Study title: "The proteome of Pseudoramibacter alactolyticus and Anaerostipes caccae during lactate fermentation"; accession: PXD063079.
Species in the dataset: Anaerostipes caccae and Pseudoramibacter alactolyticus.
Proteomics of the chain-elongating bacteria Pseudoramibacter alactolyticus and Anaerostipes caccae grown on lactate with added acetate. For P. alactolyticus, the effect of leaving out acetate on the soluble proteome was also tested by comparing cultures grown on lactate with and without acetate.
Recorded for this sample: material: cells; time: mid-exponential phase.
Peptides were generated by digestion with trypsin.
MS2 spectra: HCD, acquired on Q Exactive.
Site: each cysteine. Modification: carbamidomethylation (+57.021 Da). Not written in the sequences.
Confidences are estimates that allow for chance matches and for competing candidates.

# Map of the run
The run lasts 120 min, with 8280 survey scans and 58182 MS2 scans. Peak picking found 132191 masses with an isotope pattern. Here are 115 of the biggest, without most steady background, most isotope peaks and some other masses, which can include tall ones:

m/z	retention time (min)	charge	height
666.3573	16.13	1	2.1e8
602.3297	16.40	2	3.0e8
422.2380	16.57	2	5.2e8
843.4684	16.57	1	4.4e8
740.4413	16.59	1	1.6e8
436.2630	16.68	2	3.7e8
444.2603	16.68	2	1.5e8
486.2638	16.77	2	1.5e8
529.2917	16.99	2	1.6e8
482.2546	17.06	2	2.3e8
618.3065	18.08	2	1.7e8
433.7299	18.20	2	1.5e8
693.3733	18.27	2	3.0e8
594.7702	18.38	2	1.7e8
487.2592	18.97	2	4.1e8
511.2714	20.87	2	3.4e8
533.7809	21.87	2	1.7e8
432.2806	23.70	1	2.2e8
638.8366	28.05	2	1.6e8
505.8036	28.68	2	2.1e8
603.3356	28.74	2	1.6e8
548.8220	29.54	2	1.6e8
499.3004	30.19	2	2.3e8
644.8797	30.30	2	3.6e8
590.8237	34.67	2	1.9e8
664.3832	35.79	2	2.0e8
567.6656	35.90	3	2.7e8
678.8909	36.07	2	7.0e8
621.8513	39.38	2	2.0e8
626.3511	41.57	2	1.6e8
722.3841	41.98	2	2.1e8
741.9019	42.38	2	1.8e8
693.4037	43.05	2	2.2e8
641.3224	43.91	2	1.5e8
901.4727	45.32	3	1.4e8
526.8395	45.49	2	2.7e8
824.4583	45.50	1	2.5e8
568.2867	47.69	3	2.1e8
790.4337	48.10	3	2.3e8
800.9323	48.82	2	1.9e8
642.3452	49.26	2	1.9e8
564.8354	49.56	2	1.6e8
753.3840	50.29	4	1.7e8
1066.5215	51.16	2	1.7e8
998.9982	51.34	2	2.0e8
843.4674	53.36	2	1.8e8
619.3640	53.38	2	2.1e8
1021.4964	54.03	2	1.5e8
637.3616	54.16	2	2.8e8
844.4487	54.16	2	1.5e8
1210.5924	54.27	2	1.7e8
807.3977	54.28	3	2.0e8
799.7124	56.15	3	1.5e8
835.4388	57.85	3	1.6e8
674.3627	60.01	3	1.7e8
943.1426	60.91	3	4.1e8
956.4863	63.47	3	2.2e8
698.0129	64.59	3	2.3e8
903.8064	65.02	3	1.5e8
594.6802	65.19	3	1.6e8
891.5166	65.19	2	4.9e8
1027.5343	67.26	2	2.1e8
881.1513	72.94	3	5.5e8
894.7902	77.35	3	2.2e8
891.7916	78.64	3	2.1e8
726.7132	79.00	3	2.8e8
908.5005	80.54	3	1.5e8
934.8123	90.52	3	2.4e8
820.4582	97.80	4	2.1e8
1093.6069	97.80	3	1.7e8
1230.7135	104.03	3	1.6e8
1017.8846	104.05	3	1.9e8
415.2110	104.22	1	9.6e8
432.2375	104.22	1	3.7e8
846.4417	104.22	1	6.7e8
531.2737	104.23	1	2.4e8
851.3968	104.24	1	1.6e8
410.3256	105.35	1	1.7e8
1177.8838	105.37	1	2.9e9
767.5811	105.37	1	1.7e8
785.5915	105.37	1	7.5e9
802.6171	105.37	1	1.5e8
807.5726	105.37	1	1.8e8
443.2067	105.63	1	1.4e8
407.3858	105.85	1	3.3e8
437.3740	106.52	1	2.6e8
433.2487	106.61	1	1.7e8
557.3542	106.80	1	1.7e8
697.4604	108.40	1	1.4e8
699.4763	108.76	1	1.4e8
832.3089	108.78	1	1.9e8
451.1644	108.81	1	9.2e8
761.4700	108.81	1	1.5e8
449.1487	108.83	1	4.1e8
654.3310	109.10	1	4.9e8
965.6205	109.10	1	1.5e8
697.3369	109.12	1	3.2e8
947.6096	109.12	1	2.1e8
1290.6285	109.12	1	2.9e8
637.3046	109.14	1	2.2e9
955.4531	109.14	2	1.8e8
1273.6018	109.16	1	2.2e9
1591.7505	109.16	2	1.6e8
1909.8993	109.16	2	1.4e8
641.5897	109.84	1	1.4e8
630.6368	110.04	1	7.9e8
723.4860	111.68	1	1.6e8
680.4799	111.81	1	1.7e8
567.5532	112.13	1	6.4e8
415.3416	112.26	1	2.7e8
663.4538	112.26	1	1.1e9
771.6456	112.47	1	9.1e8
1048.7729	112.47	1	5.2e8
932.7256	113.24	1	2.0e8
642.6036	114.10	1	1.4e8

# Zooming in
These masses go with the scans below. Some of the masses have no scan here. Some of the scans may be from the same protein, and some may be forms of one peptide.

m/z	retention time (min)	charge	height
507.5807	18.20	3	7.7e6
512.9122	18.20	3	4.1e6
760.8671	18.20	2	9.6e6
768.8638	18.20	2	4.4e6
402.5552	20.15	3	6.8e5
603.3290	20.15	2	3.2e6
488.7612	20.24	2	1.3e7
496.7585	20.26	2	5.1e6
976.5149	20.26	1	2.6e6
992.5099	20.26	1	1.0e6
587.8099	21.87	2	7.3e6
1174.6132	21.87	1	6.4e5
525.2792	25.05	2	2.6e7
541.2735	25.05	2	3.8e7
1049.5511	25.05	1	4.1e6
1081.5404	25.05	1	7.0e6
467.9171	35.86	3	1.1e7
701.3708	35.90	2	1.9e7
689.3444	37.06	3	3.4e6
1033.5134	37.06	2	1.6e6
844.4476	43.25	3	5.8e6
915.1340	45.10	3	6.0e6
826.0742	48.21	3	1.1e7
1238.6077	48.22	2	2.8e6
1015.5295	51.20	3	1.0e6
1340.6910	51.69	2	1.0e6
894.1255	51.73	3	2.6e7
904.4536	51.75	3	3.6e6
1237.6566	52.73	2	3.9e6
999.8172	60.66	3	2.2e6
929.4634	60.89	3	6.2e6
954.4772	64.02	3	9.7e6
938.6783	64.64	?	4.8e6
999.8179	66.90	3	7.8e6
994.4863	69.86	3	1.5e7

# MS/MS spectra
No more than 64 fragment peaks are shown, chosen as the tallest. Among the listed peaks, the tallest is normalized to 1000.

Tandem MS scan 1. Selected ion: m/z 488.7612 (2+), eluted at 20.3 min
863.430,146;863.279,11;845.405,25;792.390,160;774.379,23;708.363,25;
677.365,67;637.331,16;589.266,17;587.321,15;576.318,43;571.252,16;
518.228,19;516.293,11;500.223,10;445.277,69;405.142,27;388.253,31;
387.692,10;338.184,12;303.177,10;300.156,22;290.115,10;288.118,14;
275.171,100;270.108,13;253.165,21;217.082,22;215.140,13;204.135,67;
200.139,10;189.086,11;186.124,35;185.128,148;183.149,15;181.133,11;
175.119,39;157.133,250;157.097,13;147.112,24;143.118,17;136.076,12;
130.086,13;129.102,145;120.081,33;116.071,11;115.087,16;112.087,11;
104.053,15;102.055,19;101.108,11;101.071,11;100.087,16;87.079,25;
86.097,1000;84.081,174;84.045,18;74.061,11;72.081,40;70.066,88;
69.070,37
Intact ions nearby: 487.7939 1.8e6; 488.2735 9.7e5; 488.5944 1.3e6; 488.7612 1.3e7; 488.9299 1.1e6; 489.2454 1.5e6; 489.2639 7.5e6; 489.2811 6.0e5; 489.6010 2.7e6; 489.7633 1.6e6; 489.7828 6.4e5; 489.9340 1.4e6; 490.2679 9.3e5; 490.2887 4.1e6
Candidate sequences:
1. IADTMGLAGK, 99%
Matched peaks: immonium T (74.061) | immonium K-NH3 (84.081) | immonium L/I (86.097) | immonium K (101.108) | immonium M (104.053) | y1-H2O (129.102) | y1-NH3 (130.086) | y1 (147.112) | a2 (157.133) | b2 (185.128) | y2-H2O (186.124) | int DT-CO (189.086) | y2 (204.135) | int DT (217.082) | int ADT-H2O (270.108) | y3 (275.171) | int ADT (288.118) | int TMG (290.115) | b3 (300.156) | y8-H2O++ (387.692) | y4 (388.253) | int DTMG (405.142) | y5 (445.277) | b6-H2O (571.252) | y6 (576.318) | b6 (589.266) | y7 (677.365) | y8-H2O (774.379) | y8 (792.390) | y9 (863.430)

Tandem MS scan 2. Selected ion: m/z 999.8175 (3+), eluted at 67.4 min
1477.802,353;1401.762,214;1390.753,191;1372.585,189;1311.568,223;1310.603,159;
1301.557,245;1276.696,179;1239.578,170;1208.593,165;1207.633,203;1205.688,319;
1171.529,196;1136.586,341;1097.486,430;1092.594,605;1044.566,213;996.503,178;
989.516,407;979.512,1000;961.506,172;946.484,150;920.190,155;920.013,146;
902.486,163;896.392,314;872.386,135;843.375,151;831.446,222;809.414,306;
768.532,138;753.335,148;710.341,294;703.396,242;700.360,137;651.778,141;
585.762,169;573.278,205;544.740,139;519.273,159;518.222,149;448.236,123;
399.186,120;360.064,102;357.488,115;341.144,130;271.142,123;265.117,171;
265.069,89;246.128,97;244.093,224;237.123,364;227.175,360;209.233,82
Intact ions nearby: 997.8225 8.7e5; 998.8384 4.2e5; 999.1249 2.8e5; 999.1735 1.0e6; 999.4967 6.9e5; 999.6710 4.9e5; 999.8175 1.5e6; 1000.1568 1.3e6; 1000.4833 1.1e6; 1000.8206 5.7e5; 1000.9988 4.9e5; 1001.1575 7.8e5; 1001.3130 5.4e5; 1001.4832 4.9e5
Candidate sequences:
1. AVMHDAQCLAGM[+15.9949]AFSNALLGIVHSMAHK with an M+1 precursor, 90%
Matched peaks: int LL (227.175) | y5 (573.278) | y6 (710.341) | b7 (753.335) | y7 (809.414) | b17++ (896.392) | y9-H2O (961.506) | y9 (979.512) | y10 (1092.594) | b10 (1097.486) | y11 (1205.688) | y12 (1276.696) | b12 (1301.557) | b13 (1372.585) | y13 (1390.753) | y14 (1477.802)

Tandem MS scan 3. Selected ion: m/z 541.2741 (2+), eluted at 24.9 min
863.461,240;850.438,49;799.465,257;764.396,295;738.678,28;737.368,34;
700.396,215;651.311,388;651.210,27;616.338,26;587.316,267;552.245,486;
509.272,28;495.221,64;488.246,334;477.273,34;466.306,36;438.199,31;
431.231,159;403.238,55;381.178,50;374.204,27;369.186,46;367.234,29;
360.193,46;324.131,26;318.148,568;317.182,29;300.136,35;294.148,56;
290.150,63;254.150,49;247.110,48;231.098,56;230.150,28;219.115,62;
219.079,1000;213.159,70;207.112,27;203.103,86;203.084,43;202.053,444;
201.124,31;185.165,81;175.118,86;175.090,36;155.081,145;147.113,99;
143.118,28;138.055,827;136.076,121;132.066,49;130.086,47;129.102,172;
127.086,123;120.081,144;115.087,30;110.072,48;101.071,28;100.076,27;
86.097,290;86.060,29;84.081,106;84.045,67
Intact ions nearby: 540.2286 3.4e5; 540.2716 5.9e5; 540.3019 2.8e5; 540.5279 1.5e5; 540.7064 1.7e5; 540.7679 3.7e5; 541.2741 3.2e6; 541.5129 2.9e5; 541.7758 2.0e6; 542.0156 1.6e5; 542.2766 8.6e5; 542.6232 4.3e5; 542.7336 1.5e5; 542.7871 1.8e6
Candidate sequences:
1. AM[+15.9949]VLVGGGSM[+15.9949]K, 99%
Matched peaks: immonium K-NH3 (84.081) | immonium L/I (86.097) | y1-H2O (129.102) | y1-NH3 (130.086) | y1 (147.113) | b2-CH4SO (155.081) | int VL-CO (185.165) | int VL (213.159) | b2 (219.079) | int M[+15.9949]V-CO (219.115) | y2-CH4SO (230.150) | int M[+15.9949]V (247.110) | b3-CH4SO (254.150) | a3 (290.150) | y2 (294.148) | b3-H2O (300.136) | y3-CH4SO (317.182) | b3 (318.148) | int M[+15.9949]VL (360.193) | b4-CH4SO (367.234) | y4-CH4SO (374.204) | y3 (381.178) | a4 (403.238) | b4 (431.231) | y4 (438.199) | y6-CH4SO (488.246) | y5 (495.221) | prec-CH4SO++ (509.272) | y6 (552.245) | b6 (587.316) | y7 (651.311) | y8-CH4SO (700.396) | y8 (764.396) | y9-CH4SO (799.465) | y9 (863.461)

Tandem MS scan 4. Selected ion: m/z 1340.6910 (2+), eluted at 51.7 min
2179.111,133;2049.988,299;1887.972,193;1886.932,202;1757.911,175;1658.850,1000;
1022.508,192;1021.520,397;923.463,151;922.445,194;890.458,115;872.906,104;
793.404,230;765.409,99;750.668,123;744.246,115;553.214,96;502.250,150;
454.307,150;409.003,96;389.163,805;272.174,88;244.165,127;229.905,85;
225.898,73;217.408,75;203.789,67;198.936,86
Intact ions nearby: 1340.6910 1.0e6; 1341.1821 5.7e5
Candidate sequences:
1. AMWIKYEVPDITFEDMQKPLPK with an M+1 precursor, 90%
Matched peaks: y2 (244.165) | b3 (389.163) | y4 (454.307) | b4 (502.250) | a6 (765.409) | b6 (793.404) | b7 (922.445) | b8 (1021.520) | y14 (1658.850) | y15 (1757.911) | y16 (1886.932) | y17 (2049.988)

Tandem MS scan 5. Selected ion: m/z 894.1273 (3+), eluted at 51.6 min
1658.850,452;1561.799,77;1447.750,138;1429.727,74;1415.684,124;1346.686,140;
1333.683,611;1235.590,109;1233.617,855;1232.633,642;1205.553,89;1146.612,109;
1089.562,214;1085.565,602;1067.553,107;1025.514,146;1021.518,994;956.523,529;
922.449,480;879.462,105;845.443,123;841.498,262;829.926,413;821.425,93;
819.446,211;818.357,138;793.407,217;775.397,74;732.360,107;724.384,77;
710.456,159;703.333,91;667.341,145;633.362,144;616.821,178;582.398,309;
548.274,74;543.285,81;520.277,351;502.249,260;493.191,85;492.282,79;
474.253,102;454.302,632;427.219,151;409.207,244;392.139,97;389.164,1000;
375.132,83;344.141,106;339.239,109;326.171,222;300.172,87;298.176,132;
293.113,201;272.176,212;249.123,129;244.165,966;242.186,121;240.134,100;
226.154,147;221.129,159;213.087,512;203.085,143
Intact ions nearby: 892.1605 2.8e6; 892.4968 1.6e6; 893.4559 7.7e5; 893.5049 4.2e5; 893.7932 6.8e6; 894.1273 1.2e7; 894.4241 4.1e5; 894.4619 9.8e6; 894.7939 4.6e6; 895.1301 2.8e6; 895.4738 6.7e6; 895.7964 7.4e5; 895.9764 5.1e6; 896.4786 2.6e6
Candidate sequences:
1. AMWIKYEVPDITFEDMQKPLPK with an M+1 precursor, 99%
Matched peaks: b2 (203.085) | int PD (213.087) | int TF-CO (221.129) | y2-H2O (226.154) | int IK (242.186) | y2 (244.165) | int TF (249.123) | int WI-CO (272.176) | int YE (293.113) | int WI (300.172) | int EVP (326.171) | y3-H2O (339.239) | int DMQ (375.132) | b3 (389.164) | int PDIT (427.219) | y4 (454.302) | a4 (474.253) | int TFED (493.191) | b4 (502.249) | int KYEV (520.277) | y9++ (543.285) | y5 (582.398) | y10++ (616.821) | y11++ (667.341) | int PDITFE (703.333) | y6 (710.456) | b6-H2O (775.397) | b6 (793.407) | y14++ (829.926) | y7 (841.498) | y15++ (879.462) | b7 (922.449) | y8 (956.523) | b8 (1021.518) | y17++ (1025.514) | y9-H2O (1067.553) | y9 (1085.565) | y18++ (1089.562) | y10 (1232.633) | y11 (1333.683) | b11 (1346.686) | b12-H2O (1429.727) | y13 (1561.799) | y14 (1658.850)

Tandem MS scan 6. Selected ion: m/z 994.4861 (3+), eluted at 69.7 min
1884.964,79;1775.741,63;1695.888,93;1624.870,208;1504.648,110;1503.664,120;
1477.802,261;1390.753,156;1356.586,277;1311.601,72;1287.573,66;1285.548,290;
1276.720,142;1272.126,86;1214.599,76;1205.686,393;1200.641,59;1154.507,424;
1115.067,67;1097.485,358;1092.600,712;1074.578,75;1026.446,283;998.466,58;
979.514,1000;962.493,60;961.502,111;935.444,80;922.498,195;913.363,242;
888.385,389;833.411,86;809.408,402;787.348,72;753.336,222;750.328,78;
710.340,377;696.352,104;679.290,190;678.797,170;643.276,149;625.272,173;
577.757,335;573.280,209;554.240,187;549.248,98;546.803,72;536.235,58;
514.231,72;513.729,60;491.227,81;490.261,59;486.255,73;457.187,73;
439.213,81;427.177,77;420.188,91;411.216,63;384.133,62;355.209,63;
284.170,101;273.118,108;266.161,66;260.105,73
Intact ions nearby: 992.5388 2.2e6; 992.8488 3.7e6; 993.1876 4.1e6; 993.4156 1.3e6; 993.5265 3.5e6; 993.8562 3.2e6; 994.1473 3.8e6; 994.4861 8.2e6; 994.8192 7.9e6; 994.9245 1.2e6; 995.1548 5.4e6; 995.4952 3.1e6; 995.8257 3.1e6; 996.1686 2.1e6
Candidate sequences:
1. AVMHDAQCLAGMAFSNALLGIVHSMAHK with an M+1 precursor, 99%
Matched peaks: int AGM (260.105) | y2-H2O (266.161) | int SNA (273.118) | y2 (284.170) | y3 (355.209) | int MHD (384.133) | a4 (411.216) | int AFSN (420.188) | int HSMA (427.177) | b4 (439.213) | b8++ (457.187) | y4 (486.255) | y9++ (490.261) | b9++ (513.729) | b9++ iso1 (514.231) | b5-H2O (536.235) | y10++ (546.803) | b10++ (549.248) | b5 (554.240) | y5 (573.280) | b11++ (577.757) | b6 (625.272) | b12++ (643.276) | b13++ (678.797) | y6 (710.340) | b7 (753.336) | y7 (809.408) | b17++ (888.385) | b8 (913.363) | y8 (922.498) | y9-H2O (961.502) | y9-NH3 (962.493) | y9 (979.514) | b9 (1026.446) | y10-H2O (1074.578) | y10 (1092.600) | b10 (1097.485) | b11 (1154.507) | y11 (1205.686) | y12 (1276.720) | b12 (1285.548) | b13 (1356.586) | y13 (1390.753) | y14 (1477.802) | b14 (1503.664) | y15 (1624.870) | y16 (1695.888)

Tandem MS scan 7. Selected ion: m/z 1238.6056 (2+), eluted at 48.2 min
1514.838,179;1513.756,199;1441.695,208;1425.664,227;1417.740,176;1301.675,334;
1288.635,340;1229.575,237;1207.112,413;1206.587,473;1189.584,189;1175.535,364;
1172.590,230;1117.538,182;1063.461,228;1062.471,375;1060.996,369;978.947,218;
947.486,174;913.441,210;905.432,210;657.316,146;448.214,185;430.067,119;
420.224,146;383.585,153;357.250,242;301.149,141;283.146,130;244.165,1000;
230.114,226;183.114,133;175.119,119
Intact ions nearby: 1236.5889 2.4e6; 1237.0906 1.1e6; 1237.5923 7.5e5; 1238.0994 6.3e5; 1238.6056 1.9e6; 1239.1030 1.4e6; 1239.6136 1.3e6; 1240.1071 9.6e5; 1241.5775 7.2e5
Candidate sequences:
1. TGAAFADYGAHIIHGAANAM[+15.9949]YLPK, 90%
Matched peaks: b3 (230.114) | y2 (244.165) | b4-H2O (283.146) | b4 (301.149) | y3 (357.250) | a5 (420.224) | b5 (448.214) | b19++ (905.432) | y17-NH3++ (913.441) | b20++ (978.947) | b11 (1062.471) | b12 (1175.535) | b13 (1288.635) | y12 (1301.675) | b14 (1425.664)

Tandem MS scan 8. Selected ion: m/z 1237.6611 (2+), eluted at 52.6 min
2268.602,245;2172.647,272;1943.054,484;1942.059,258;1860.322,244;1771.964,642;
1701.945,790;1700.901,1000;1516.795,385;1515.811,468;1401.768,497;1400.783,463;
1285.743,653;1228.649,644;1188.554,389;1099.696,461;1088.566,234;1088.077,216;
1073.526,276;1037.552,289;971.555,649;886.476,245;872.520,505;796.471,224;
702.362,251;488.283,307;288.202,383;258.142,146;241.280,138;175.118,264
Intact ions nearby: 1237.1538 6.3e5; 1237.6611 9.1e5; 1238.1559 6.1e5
Candidate sequences:
1. IADTMGLAGKDDGEKVASLIAELR with an M+1 precursor, 90%
Matched peaks: y1 (175.118) | y2 (288.202) | y4 (488.283) | b7 (702.362) | y8 (872.520) | y17++ (886.476) | b11 (1073.526) | y10 (1099.696) | b12 (1188.554) | prec-NH3++ (1228.649) | y12 (1285.743) | y13 (1400.783) | y14 (1515.811) | y16 (1700.901) | y17 (1771.964) | y19 (1942.059) | y19 iso1 (1943.054)

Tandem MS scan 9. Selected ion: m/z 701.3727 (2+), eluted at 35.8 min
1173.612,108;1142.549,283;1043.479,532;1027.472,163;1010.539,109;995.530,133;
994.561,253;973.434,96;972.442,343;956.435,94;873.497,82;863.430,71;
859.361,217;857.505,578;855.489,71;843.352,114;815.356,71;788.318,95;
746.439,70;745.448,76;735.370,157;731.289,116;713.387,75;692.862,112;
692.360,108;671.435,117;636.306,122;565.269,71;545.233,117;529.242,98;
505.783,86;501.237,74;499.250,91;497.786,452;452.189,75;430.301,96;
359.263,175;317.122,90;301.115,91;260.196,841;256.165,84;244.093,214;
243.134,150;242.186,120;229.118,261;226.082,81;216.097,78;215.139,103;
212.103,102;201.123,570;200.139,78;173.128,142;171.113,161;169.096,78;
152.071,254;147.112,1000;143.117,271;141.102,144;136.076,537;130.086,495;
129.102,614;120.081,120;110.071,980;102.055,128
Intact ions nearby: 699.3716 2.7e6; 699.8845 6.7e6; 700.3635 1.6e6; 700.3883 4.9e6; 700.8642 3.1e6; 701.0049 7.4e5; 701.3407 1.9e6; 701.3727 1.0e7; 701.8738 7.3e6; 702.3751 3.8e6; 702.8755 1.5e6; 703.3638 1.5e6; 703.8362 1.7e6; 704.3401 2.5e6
Candidate sequences: unassigned

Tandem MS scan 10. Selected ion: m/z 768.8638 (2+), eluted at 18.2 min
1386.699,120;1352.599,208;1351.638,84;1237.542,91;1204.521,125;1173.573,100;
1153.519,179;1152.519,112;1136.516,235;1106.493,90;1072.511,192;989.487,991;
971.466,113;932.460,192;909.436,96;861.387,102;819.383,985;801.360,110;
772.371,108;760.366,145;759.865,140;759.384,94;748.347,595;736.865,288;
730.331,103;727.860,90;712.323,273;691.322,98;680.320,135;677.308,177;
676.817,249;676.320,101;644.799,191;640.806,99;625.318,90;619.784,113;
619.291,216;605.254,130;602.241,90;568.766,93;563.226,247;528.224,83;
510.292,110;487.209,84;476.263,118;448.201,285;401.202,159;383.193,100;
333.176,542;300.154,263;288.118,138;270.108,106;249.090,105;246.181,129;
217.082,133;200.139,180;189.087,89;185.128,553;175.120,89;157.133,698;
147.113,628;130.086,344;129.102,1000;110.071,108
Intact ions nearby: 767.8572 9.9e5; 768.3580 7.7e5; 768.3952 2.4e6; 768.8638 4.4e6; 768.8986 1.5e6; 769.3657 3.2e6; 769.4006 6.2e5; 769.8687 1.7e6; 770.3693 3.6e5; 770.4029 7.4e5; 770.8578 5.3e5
Relative to scan 1, this peptide measures about 560.21 Da heavier. The peaks in common include that scan's b2, b3 and y1. Shifted by that mass: that scan's y6 to 1136.516 (y11 here), y8 to 1352.599 (y13 here).
Candidate sequences:
1. IADTM[+15.9949]GLAGKDDGEK, 99%
Matched peaks: y1-H2O (129.102) | y1-NH3 (130.086) | y1 (147.113) | a2 (157.133) | b2 (185.128) | int DT-CO (189.087) | int DT (217.082) | int TM[+15.9949] (249.090) | int ADT-H2O (270.108) | int ADT (288.118) | b3 (300.154) | y3 (333.176) | b4-H2O (383.193) | b4 (401.202) | y4 (448.201) | y5 (563.226) | y11++ (568.766) | b6 (605.254) | y12++ (619.291) | y14-CH4SO++ (680.320) | y6 (691.322) | y14++ (712.323) | y7-H2O (730.331) | prec-CH4SO++ (736.865) | y7 (748.347) | prec-H2O++ (759.865) | prec-H2O++ iso1 (760.366) | y8-H2O (801.360) | y8 (819.383) | y9 (932.460) | y10-H2O (971.466) | y10 (989.487) | b11-NH3 (1072.511) | y11 (1136.516) | y12-CH4SO (1173.573) | y13 (1352.599)

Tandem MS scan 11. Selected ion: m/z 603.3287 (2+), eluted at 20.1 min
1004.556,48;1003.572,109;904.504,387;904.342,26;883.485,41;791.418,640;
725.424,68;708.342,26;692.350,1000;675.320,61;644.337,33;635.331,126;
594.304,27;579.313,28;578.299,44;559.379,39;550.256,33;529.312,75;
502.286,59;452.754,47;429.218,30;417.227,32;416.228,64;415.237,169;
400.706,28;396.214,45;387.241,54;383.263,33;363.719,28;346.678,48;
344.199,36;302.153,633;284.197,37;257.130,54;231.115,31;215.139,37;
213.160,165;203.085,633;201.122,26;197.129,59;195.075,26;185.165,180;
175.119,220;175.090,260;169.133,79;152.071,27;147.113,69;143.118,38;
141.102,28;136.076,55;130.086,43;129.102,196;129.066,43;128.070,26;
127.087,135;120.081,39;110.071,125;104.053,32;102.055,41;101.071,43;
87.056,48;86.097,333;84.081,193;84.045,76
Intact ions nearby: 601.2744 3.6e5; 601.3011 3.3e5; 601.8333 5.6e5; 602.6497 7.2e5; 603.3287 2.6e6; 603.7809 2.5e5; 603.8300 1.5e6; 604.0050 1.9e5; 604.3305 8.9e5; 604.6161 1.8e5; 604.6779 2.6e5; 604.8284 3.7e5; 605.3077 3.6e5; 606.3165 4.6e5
Candidate sequences:
1. AMVLVGGGSMKR, 99%
Matched peaks: immonium K-NH3 (84.081) | immonium L/I (86.097) | immonium M (104.053) | a2 (175.090) | y1 (175.119) | int VL-CO (185.165) | b2 (203.085) | int VL (213.160) | int MV (231.115) | b3 (302.153) | int MVL (344.199) | y7++ (346.678) | a4 (387.241) | y8++ (396.214) | b4 (415.237) | y3-NH3 (417.227) | y9++ (452.754) | y10++ (502.286) | y6 (635.331) | y7-NH3 (675.320) | y7 (692.350) | y8 (791.418) | y9 (904.504) | y10 (1003.572)

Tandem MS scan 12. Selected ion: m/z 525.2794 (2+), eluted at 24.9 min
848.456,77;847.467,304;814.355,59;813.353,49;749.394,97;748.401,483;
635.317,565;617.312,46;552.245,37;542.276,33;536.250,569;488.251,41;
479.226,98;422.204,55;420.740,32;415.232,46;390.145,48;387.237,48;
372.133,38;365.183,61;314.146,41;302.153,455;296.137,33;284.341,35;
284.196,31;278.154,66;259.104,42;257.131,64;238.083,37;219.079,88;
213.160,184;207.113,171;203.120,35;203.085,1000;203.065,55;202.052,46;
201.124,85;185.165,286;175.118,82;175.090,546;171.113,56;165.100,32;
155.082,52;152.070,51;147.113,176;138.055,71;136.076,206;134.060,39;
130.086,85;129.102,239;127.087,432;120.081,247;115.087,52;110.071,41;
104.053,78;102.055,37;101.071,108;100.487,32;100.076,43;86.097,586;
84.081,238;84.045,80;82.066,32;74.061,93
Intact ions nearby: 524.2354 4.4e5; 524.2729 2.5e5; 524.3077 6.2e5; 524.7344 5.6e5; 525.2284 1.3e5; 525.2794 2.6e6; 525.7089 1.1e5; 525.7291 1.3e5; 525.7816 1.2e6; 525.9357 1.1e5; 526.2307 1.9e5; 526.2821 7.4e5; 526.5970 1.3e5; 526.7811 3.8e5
Relative to scan 11, the neutral mass is about 156.10 Da lighter. Shared peaks include that scan's b2, b3 and b4. Shifted by that mass: scan 11's y6 to 479.226 (y5 here), y7 to 536.250 (y6 here), y8 to 635.317 (y7 here), y9 to 748.401 (y8 here), y10 to 847.467 (y9 here).
Candidate sequences:
1. AMVLVGGGSMK, 99%
Matched peaks: immonium K-NH3 (84.081) | immonium L/I (86.097) | immonium M (104.053) | y1-H2O (129.102) | y1-NH3 (130.086) | y1 (147.113) | a2 (175.090) | int VL-CO (185.165) | b2 (203.085) | int VL (213.160) | int SM (219.079) | int GGGS (259.104) | y2 (278.154) | b3 (302.153) | y3 (365.183) | b4 (415.232) | y4 (422.204) | y5 (479.226) | y6 (536.250) | y7-H2O (617.312) | y7 (635.317) | y8 (748.401) | y9 (847.467)

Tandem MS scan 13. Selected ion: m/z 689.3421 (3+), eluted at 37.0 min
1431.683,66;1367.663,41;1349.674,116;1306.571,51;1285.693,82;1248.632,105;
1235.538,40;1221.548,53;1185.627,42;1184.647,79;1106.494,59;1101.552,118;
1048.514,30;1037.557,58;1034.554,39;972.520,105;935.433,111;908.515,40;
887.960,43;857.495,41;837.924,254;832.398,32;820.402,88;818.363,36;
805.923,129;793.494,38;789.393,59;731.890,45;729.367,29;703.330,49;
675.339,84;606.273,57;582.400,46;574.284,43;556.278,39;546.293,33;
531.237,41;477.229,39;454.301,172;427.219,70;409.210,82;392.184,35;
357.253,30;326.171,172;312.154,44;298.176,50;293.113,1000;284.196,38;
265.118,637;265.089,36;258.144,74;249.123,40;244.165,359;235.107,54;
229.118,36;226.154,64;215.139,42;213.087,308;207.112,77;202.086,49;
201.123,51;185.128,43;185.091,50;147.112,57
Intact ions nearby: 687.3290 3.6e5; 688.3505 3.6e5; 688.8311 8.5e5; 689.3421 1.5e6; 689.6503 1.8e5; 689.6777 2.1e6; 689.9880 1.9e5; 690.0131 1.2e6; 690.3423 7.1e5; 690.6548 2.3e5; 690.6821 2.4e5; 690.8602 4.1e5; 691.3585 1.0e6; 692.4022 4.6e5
Candidate sequences:
1. YEVPDITFEDM[+15.9949]QKPLPK, 99%
Matched peaks: y1 (147.112) | int PD-CO (185.091) | int EV-CO (201.123) | int PD (213.087) | int IT (215.139) | y2-H2O (226.154) | int EV (229.118) | y2 (244.165) | int TF (249.123) | a2 (265.118) | b2 (293.113) | int VPD (312.154) | int EVP (326.171) | y3 (357.253) | b3 (392.184) | int PDIT (427.219) | y4 (454.301) | int PDITF (574.284) | y5 (582.400) | y11++ (675.339) | int PDITFE (703.330) | y12++ (731.890) | y13++ (789.393) | y7-CH4SO (793.494) | y14-CH4SO++ (805.923) | y14++ (837.924) | y7 (857.495) | y8-CH4SO (908.515) | y8 (972.520) | y9-CH4SO (1037.557) | y9 (1101.552) | y10 (1248.632) | y11 (1349.674)

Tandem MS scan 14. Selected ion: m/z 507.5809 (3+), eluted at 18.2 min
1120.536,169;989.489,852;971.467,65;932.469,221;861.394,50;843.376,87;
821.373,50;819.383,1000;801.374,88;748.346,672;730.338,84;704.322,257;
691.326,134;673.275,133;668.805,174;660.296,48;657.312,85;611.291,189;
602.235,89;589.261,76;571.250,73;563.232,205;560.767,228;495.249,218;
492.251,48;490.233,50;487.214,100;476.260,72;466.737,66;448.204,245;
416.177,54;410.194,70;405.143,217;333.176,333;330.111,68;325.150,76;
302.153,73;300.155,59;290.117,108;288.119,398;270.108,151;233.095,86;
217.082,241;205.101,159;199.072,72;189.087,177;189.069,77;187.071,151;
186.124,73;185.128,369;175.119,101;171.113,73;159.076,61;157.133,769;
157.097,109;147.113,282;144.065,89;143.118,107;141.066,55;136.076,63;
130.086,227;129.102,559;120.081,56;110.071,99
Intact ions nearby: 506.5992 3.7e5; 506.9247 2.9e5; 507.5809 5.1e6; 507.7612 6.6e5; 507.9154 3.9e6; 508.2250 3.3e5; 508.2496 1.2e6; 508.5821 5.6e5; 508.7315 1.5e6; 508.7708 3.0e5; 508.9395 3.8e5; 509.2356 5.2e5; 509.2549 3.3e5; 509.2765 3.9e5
Relative to scan 10, the neutral mass is about 15.99 Da lighter. Shared peaks include scan 10's y3, y4, y5, y6, y7, y8, y9 and y10. Shifted by that mass, divided by the ion's charge: that scan's b6 to 589.261, y11 to 1120.536, y11++ to 560.767, y12++ to 611.291, y14++ to 704.322.
Candidate sequences:
1. IADTMGLAGKDDGEK, 99%
Matched peaks: y1-H2O (129.102) | y1-NH3 (130.086) | int GL-CO (143.118) | y1 (147.113) | a2 (157.133) | int AD-CO (159.076) | int GL (171.113) | b2 (185.128) | int GK (186.124) | int AD (187.071) | int MG (189.069) | int DT-CO (189.087) | int DT-H2O (199.072) | int TM-CO (205.101) | int DT (217.082) | int TM (233.095) | int ADT-H2O (270.108) | int ADT (288.119) | int TMG (290.117) | b3 (300.155) | int MGL (302.153) | y3 (333.176) | int DTMG (405.143) | y8++ (410.194) | int GKDD (416.177) | y4 (448.204) | y9++ (466.737) | y10++ (495.249) | y11++ (560.767) | y5 (563.232) | b6-H2O (571.250) | b6 (589.261) | y12++ (611.291) | y13-NH3++ (660.296) | y13++ (668.805) | y6 (691.326) | y14++ (704.322) | y7-H2O (730.338) | y7 (748.346) | y8-H2O (801.374) | y8 (819.383) | y9 (932.469) | y10-H2O (971.467) | y10 (989.489) | y11 (1120.536)

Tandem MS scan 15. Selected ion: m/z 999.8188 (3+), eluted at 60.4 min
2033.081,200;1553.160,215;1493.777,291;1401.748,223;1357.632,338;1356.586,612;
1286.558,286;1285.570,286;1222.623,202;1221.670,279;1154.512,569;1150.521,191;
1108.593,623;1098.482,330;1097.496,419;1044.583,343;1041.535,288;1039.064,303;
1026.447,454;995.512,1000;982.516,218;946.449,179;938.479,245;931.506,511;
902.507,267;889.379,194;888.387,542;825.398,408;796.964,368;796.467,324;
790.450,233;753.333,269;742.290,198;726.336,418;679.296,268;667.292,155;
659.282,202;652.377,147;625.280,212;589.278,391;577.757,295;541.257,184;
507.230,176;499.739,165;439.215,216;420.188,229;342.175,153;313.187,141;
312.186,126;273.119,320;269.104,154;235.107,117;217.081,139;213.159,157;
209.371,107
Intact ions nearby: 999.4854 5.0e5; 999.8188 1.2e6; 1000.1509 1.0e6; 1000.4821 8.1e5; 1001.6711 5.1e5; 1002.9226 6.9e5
Candidate sequences:
1. AVMHDAQCLAGMAFSNALLGIVHSM[+15.9949]AHK with an M+1 precursor, 80%
2. AVMHDAQCLAGMAFSNALLGIVHSMAH[+15.9949]K with an M+1 precursor, 15%
The site of the modification is ambiguous.
Matched peaks (best match): int IV (213.159) | int FS (235.107) | int SNA (273.119) | int AFSN (420.188) | b4 (439.215) | b11++ (577.757) | y5 (589.278) | b6 (625.280) | y6 (726.336) | b7 (753.333) | y7 (825.398) | b17++ (888.387) | y9-CH4SO (931.506) | y8 (938.479) | y9 (995.512) | b9 (1026.447) | b10 (1097.496) | y10 (1108.593) | b11 (1154.512) | y11 (1221.670) | b12 (1285.570) | b13 (1356.586) | y14 (1493.777)

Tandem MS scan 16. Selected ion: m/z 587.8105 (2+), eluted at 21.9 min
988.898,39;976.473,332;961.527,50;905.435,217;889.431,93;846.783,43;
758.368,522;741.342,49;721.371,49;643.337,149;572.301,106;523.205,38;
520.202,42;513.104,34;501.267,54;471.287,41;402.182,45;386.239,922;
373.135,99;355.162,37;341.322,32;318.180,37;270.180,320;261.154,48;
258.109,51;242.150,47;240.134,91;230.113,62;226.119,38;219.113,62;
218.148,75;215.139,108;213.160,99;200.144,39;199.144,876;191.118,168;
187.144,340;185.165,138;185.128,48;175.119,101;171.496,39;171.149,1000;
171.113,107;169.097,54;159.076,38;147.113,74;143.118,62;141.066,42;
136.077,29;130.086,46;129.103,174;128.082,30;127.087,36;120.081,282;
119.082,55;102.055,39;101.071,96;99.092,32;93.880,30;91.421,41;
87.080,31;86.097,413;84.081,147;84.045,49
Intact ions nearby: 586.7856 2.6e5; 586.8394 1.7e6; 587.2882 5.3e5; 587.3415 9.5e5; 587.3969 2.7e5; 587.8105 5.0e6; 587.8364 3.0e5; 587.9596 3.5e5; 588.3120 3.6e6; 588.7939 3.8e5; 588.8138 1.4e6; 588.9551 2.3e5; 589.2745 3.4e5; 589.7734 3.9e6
Candidate sequences:
1. VVAFN[+0.9840]AADPAAK, 99%
Matched peaks: immonium K-NH3 (84.081) | immonium F (120.081) | y1-H2O (129.103) | y1-NH3 (130.086) | int VA-CO (143.118) | y1 (147.113) | int PA (169.097) | int VA (171.113) | a2 (171.149) | int AF-CO (191.118) | b2 (199.144) | y2 (218.148) | int AF (219.113) | int PAA (240.134) | int N[+0.9840]AA (258.109) | b3 (270.180) | int VAF (318.180) | int AADP (355.162) | int N[+0.9840]AAD (373.135) | y4 (386.239) | y5 (501.267) | y6 (572.301) | y7 (643.337) | y8-NH3 (741.342) | y8 (758.368) | y9 (905.435) | y10 (976.473)

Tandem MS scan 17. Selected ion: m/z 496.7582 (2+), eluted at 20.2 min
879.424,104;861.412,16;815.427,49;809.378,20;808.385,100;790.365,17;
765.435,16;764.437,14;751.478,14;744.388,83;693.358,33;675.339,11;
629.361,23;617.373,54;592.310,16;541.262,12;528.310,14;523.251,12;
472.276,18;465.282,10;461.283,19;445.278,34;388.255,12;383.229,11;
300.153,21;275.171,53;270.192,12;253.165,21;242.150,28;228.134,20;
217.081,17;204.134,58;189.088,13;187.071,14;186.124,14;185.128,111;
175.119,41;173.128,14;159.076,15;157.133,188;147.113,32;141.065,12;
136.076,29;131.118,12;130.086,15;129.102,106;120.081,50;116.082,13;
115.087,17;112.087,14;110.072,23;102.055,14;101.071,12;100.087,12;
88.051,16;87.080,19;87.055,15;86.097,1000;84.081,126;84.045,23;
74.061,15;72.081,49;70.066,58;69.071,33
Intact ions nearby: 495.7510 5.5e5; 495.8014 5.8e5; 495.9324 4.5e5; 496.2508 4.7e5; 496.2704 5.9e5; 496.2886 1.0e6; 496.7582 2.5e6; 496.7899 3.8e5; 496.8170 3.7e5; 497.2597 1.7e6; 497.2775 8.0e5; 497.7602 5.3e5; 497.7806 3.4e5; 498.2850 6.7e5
Relative to scan 1, this peptide measures about 15.99 Da heavier. Shared peaks include scan 1's b2, b3, y1, y2, y3, y4 and y5. Moved by the same mass: scan 1's y6 to 592.310, y7 to 693.358, y8 to 808.385, y9 to 879.424.
Candidate sequences:
1. IADTM[+15.9949]GLAGK, 99%
Matched peaks: immonium T (74.061) | immonium K-NH3 (84.081) | immonium L/I (86.097) | y1-H2O (129.102) | y1-NH3 (130.086) | y1 (147.113) | a2 (157.133) | int AD-CO (159.076) | b2 (185.128) | y2-H2O (186.124) | int AD (187.071) | int DT-CO (189.088) | y2 (204.134) | int DT (217.081) | int GLA (242.150) | y3 (275.171) | b3 (300.153) | y4 (388.255) | y5 (445.278) | y6-CH4SO (528.310) | b6-CH4SO (541.262) | y6 (592.310) | y7-CH4SO (629.361) | y7 (693.358) | y8-CH4SO (744.388) | y8 (808.385) | y9-CH4SO (815.427) | y9-H2O (861.412) | y9 (879.424)

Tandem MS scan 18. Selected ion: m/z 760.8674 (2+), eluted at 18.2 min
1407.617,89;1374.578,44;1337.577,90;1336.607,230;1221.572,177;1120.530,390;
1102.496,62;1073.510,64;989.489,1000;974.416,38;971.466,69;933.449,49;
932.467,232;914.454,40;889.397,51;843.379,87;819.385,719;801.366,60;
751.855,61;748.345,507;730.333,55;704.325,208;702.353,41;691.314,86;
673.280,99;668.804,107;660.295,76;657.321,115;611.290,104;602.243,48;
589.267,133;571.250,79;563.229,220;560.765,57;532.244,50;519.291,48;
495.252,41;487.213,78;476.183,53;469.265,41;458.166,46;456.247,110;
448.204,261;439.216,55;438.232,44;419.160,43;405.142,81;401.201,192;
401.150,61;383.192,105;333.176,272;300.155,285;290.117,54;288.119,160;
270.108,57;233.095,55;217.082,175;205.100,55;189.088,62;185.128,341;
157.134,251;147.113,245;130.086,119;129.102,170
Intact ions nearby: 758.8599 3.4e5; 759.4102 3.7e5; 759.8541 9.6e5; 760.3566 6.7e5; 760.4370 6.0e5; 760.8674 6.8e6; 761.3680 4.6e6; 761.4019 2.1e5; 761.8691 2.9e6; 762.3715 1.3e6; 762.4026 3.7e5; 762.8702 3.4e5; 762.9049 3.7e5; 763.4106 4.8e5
The same neutral mass as scan 14, at another charge and at about the same time. The peaks in common include scan 14's y9, y10, y10++, y11, y11++, y12++, y13++ and y14++.
Candidate sequences:
1. IADTMGLAGKDDGEK, 99%
Matched peaks: y1-H2O (129.102) | y1-NH3 (130.086) | y1 (147.113) | a2 (157.134) | b2 (185.128) | int DT-CO (189.088) | int TM-CO (205.100) | int DT (217.082) | int TM (233.095) | int ADT-H2O (270.108) | int ADT (288.119) | int TMG (290.117) | b3 (300.155) | y3 (333.176) | b4-H2O (383.192) | b4 (401.201) | int DTMG (405.142) | int ADTM (419.160) | y4 (448.204) | y10++ (495.252) | b5 (532.244) | y11++ (560.765) | y5 (563.229) | b6-H2O (571.250) | b6 (589.267) | y12++ (611.290) | y13-NH3++ (660.295) | y13++ (668.804) | y6 (691.314) | b7 (702.353) | y14++ (704.325) | y7-H2O (730.333) | y7 (748.345) | prec-H2O++ (751.855) | y8-H2O (801.366) | y8 (819.385) | y9-H2O (914.454) | y9 (932.467) | y10-H2O (971.466) | y10 (989.489) | y11 (1120.530) | y12 (1221.572) | y13 (1336.607)

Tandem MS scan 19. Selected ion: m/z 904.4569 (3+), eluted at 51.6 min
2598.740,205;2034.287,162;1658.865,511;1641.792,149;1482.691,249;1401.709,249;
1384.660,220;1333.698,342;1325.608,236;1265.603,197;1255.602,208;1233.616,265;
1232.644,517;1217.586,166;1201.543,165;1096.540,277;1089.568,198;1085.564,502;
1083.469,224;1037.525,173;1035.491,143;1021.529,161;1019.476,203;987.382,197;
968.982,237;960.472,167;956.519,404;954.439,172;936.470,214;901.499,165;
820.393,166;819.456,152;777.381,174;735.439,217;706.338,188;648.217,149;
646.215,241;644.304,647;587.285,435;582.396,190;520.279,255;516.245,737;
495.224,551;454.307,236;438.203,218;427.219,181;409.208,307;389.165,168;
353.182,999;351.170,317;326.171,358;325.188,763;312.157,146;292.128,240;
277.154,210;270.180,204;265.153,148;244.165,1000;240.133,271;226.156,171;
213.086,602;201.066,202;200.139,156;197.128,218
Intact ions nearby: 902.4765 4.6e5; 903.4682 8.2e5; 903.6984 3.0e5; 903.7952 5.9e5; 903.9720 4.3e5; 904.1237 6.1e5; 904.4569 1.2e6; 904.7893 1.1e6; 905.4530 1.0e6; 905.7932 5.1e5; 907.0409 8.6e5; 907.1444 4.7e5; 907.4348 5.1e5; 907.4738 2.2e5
Candidate sequences:
1. AMW[+31.9898]IKYEVPDITFEDMQKPLPK, 40%
2. AM[+31.9898]WIKYEVPDITFEDMQKPLPK, 20%
3. something else, 40%
The site of the modification is ambiguous.
Matched peaks (best match): y2-H2O (226.156) | y2 (244.165) | int VPD (312.157) | int EVP (326.171) | int PDIT (427.219) | y4 (454.307) | int KYEV (520.279) | y5 (582.396) | b7 (954.439) | y8 (956.519) | b8-H2O (1035.491) | y9 (1085.564) | y18++ (1089.568) | y10 (1232.644) | b10 (1265.603) | y11 (1333.698) | y14-NH3 (1641.792) | y14 (1658.865)

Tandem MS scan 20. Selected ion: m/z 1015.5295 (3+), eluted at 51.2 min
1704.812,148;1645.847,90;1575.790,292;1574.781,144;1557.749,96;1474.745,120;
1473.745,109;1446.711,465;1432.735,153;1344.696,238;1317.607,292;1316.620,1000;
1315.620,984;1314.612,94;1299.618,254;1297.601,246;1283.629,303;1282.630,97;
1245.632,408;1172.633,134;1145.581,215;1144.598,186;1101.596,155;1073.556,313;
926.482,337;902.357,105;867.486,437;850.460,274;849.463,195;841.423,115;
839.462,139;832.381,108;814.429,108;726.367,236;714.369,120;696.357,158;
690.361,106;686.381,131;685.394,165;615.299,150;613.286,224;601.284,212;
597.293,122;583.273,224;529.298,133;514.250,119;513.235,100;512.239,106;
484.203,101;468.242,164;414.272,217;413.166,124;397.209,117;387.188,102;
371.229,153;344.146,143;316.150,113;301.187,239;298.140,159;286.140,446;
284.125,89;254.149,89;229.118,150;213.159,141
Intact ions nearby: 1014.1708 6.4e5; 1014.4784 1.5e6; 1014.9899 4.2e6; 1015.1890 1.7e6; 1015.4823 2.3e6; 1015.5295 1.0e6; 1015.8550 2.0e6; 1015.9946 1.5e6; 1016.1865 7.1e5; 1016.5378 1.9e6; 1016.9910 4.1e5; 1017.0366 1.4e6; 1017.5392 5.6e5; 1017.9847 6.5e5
Candidate sequences:
1. QKAHFAAIPSTSGTATEVTAFSIITDYSK with an M+2 precursor, 90%
Matched peaks: int PST (286.140) | y5-H2O++ (298.140) | y3 (397.209) | y4 (512.239) | y5 (613.286) | b14-H2O++ (690.361) | y6 (726.367) | y15-H2O++ (814.429) | y7 (839.462) | b17-NH3++ (841.423) | b8-H2O (849.463) | b8-NH3 (850.460) | b8 (867.486) | y8 (926.482) | y9 (1073.556) | y10 (1144.598) | y11 (1245.632) | y12 (1344.696) | y13 (1473.745) | y13 iso1 (1474.745) | y14-NH3 (1557.749) | y14 (1574.781) | y14 iso1 (1575.790) | y15 (1645.847)

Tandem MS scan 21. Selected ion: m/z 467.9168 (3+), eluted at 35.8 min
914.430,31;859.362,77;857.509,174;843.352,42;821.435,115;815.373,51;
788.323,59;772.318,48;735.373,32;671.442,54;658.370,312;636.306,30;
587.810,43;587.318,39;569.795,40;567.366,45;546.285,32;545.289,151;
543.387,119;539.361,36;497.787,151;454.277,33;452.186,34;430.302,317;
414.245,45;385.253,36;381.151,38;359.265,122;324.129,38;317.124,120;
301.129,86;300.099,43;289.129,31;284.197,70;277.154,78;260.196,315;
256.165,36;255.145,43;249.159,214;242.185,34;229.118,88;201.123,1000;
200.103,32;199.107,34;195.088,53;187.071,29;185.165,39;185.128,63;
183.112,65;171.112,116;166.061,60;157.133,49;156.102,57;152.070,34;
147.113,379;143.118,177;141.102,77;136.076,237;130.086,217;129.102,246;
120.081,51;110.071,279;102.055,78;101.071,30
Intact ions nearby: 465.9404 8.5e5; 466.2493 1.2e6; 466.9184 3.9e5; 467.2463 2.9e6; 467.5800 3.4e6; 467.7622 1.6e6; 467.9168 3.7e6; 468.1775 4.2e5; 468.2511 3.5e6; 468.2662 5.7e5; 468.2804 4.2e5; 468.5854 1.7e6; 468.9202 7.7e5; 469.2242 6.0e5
Candidate sequences:
1. DLYH[+15.9949]GEGALAVLK, 45%
2. something else, 55%
Matched peaks: immonium E (102.055) | immonium H (110.071) | y1-H2O (129.102) | y1-NH3 (130.086) | immonium Y (136.076) | int AV-CO (143.118) | y1 (147.113) | int AL-CO (157.133) | int AV (171.112) | int AL (185.128) | int GE (187.071) | a2 (201.123) | b2 (229.118) | y2-H2O (242.185) | int LY-CO (249.159) | int ALA (256.165) | y2 (260.196) | int LY (277.154) | int LAV (284.197) | int YH[+15.9949]-CO (289.129) | int YH[+15.9949] (317.124) | y3 (359.265) | y4 (430.302) | y5 (543.387) | y11++ (587.318) | y7 (671.442) | b7 (788.323) | y9 (857.509) | b8 (859.362)

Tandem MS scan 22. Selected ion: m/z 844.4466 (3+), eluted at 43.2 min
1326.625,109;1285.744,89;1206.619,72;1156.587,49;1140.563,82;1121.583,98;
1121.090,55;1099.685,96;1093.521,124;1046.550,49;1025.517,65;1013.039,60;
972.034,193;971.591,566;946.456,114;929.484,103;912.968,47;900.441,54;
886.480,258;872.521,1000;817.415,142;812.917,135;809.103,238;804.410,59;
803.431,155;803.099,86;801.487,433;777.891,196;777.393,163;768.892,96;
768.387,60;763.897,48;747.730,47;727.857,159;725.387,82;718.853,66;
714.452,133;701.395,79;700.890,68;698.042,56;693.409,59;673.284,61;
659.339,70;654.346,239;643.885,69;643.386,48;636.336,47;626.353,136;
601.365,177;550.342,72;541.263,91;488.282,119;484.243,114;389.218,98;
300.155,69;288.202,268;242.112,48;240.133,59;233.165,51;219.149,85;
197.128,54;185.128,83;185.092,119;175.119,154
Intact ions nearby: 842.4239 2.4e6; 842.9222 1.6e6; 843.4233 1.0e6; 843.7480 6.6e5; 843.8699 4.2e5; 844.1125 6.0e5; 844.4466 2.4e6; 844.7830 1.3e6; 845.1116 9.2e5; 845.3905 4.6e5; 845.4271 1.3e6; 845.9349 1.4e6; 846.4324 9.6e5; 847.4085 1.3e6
Candidate sequences:
1. IADTM[+15.9949]GLAGK[+42.0106]DDGEKVASLIAELR, 90%
Matched peaks: y1 (175.119) | b2 (185.128) | y2 (288.202) | b3 (300.155) | b5-CH4SO (484.243) | y4 (488.282) | b6-CH4SO (541.263) | y10++ (550.342) | y5 (601.365) | b7-CH4SO (654.346) | y13++ (700.890) | y13++ iso1 (701.395) | y6 (714.452) | b8-CH4SO (725.387) | y7 (801.487) | y8 (872.521) | y9 (971.591) | y10 (1099.685) | y12 (1285.744)

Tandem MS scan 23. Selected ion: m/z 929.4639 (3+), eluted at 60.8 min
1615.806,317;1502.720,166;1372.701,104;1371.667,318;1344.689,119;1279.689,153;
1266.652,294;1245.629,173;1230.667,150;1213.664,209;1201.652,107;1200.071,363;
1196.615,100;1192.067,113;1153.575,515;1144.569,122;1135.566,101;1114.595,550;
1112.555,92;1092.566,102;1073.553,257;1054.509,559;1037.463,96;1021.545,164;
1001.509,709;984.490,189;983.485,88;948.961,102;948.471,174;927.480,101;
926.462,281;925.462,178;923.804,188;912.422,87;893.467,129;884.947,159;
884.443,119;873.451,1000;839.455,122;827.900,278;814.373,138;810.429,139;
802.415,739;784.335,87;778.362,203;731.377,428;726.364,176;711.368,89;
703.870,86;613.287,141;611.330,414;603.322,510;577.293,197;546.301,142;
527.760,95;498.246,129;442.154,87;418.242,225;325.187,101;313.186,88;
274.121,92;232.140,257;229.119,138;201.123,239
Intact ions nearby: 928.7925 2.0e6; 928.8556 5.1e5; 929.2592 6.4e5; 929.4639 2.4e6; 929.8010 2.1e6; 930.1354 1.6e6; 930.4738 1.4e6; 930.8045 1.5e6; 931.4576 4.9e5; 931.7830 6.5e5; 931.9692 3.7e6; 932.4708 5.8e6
Candidate sequences:
1. AHFAAIPSTSGTATEVTAFSIITDYSK, 90%
Matched peaks: b5 (498.246) | b6 (611.330) | y5 (613.287) | y6 (726.364) | y7 (839.455) | prec-NH3+++ (923.804) | b10 (983.485) | y9 (1073.553) | y10 (1144.569) | y11 (1245.629) | y12 (1344.689)

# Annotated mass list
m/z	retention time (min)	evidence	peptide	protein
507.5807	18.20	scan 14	IADTMGLAGKDDGEK	Alcohol dehydrogenase, iron-dependent (E6MJ68)
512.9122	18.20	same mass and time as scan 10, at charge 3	IADTM[+15.9949]GLAGKDDGEK	Alcohol dehydrogenase, iron-dependent (E6MJ68)
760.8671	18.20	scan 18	IADTMGLAGKDDGEK	Alcohol dehydrogenase, iron-dependent (E6MJ68)
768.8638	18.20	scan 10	IADTM[+15.9949]GLAGKDDGEK	Alcohol dehydrogenase, iron-dependent (E6MJ68)
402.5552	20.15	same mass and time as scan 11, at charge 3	AMVLVGGGSMKR	Alcohol dehydrogenase, iron-dependent (E6MJ68)
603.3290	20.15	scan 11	AMVLVGGGSMKR	Alcohol dehydrogenase, iron-dependent (E6MJ68)
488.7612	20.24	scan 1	IADTMGLAGK	Alcohol dehydrogenase, iron-dependent (E6MJ68)
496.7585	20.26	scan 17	IADTM[+15.9949]GLAGK	Alcohol dehydrogenase, iron-dependent (E6MJ68)
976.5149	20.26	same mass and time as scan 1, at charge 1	IADTMGLAGK	Alcohol dehydrogenase, iron-dependent (E6MJ68)
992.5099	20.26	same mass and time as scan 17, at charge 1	IADTM[+15.9949]GLAGK	Alcohol dehydrogenase, iron-dependent (E6MJ68)
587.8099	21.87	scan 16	VVAFN[+0.9840]AADPAAK	Alcohol dehydrogenase, iron-dependent (E6MJ68)
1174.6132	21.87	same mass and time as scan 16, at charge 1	VVAFN[+0.9840]AADPAAK	Alcohol dehydrogenase, iron-dependent (E6MJ68)
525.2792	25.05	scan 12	AMVLVGGGSMK	Alcohol dehydrogenase, iron-dependent (E6MJ68)
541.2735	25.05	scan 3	AM[+15.9949]VLVGGGSM[+15.9949]K	Alcohol dehydrogenase, iron-dependent (E6MJ68)
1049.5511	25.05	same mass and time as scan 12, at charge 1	AMVLVGGGSMK	Alcohol dehydrogenase, iron-dependent (E6MJ68)
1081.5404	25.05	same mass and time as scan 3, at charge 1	AM[+15.9949]VLVGGGSM[+15.9949]K	Alcohol dehydrogenase, iron-dependent (E6MJ68)
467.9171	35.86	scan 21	DLYH[+15.9949]GEGALAVLK (only a guess)	Alcohol dehydrogenase, iron-dependent (E6MJ68), if the peptide is right
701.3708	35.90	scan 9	not assigned	-
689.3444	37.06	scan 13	YEVPDITFEDM[+15.9949]QKPLPK	Alcohol dehydrogenase, iron-dependent (E6MJ68)
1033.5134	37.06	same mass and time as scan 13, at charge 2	YEVPDITFEDM[+15.9949]QKPLPK	Alcohol dehydrogenase, iron-dependent (E6MJ68)
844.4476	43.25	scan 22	IADTM[+15.9949]GLAGK[+42.0106]DDGEKVASLIAELR	Alcohol dehydrogenase, iron-dependent (E6MJ68)
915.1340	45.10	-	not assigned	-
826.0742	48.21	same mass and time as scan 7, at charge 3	TGAAFADYGAHIIHGAANAM[+15.9949]YLPK	Alcohol dehydrogenase, iron-dependent (E6MJ68)
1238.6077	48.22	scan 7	TGAAFADYGAHIIHGAANAM[+15.9949]YLPK	Alcohol dehydrogenase, iron-dependent (E6MJ68)
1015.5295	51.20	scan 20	QKAHFAAIPSTSGTATEVTAFSIITDYSK with an M+2 precursor	Alcohol dehydrogenase, iron-dependent (E6MJ68)
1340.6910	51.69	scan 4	AMWIKYEVPDITFEDMQKPLPK with an M+1 precursor	Alcohol dehydrogenase, iron-dependent (E6MJ68)
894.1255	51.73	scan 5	AMWIKYEVPDITFEDMQKPLPK with an M+1 precursor	Alcohol dehydrogenase, iron-dependent (E6MJ68)
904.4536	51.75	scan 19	AMW[+31.9898]IKYEVPDITFEDMQKPLPK (only a guess)	Alcohol dehydrogenase, iron-dependent (E6MJ68), if the peptide is right
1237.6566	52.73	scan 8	IADTMGLAGKDDGEKVASLIAELR with an M+1 precursor	Alcohol dehydrogenase, iron-dependent (E6MJ68)
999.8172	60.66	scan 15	AVMHDAQCLAGMAFSNALLGIVHSM[+15.9949]AHK with an M+1 precursor (site uncertain)	Alcohol dehydrogenase, iron-dependent (E6MJ68)
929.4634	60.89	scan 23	AHFAAIPSTSGTATEVTAFSIITDYSK	Alcohol dehydrogenase, iron-dependent (E6MJ68)
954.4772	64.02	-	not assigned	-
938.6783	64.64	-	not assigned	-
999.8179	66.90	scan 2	AVMHDAQCLAGM[+15.9949]AFSNALLGIVHSMAHK with an M+1 precursor	Alcohol dehydrogenase, iron-dependent (E6MJ68)
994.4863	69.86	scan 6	AVMHDAQCLAGMAFSNALLGIVHSMAHK with an M+1 precursor	Alcohol dehydrogenase, iron-dependent (E6MJ68)

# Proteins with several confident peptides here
- Scans 1, 2, 3, 4, 5, 6, 7, 8, 10, 11, 12, 13, 14, 15, 16, 17, 18, 20, 22 and 23: 12 peptides of Alcohol dehydrogenase, iron-dependent (HMP0721_2053, E6MJ68). These scans cover residues 38-49, 111-132, 135-163, 245-308 and 314-337 of its 413 residues. Scans 19 and 21 may belong here too.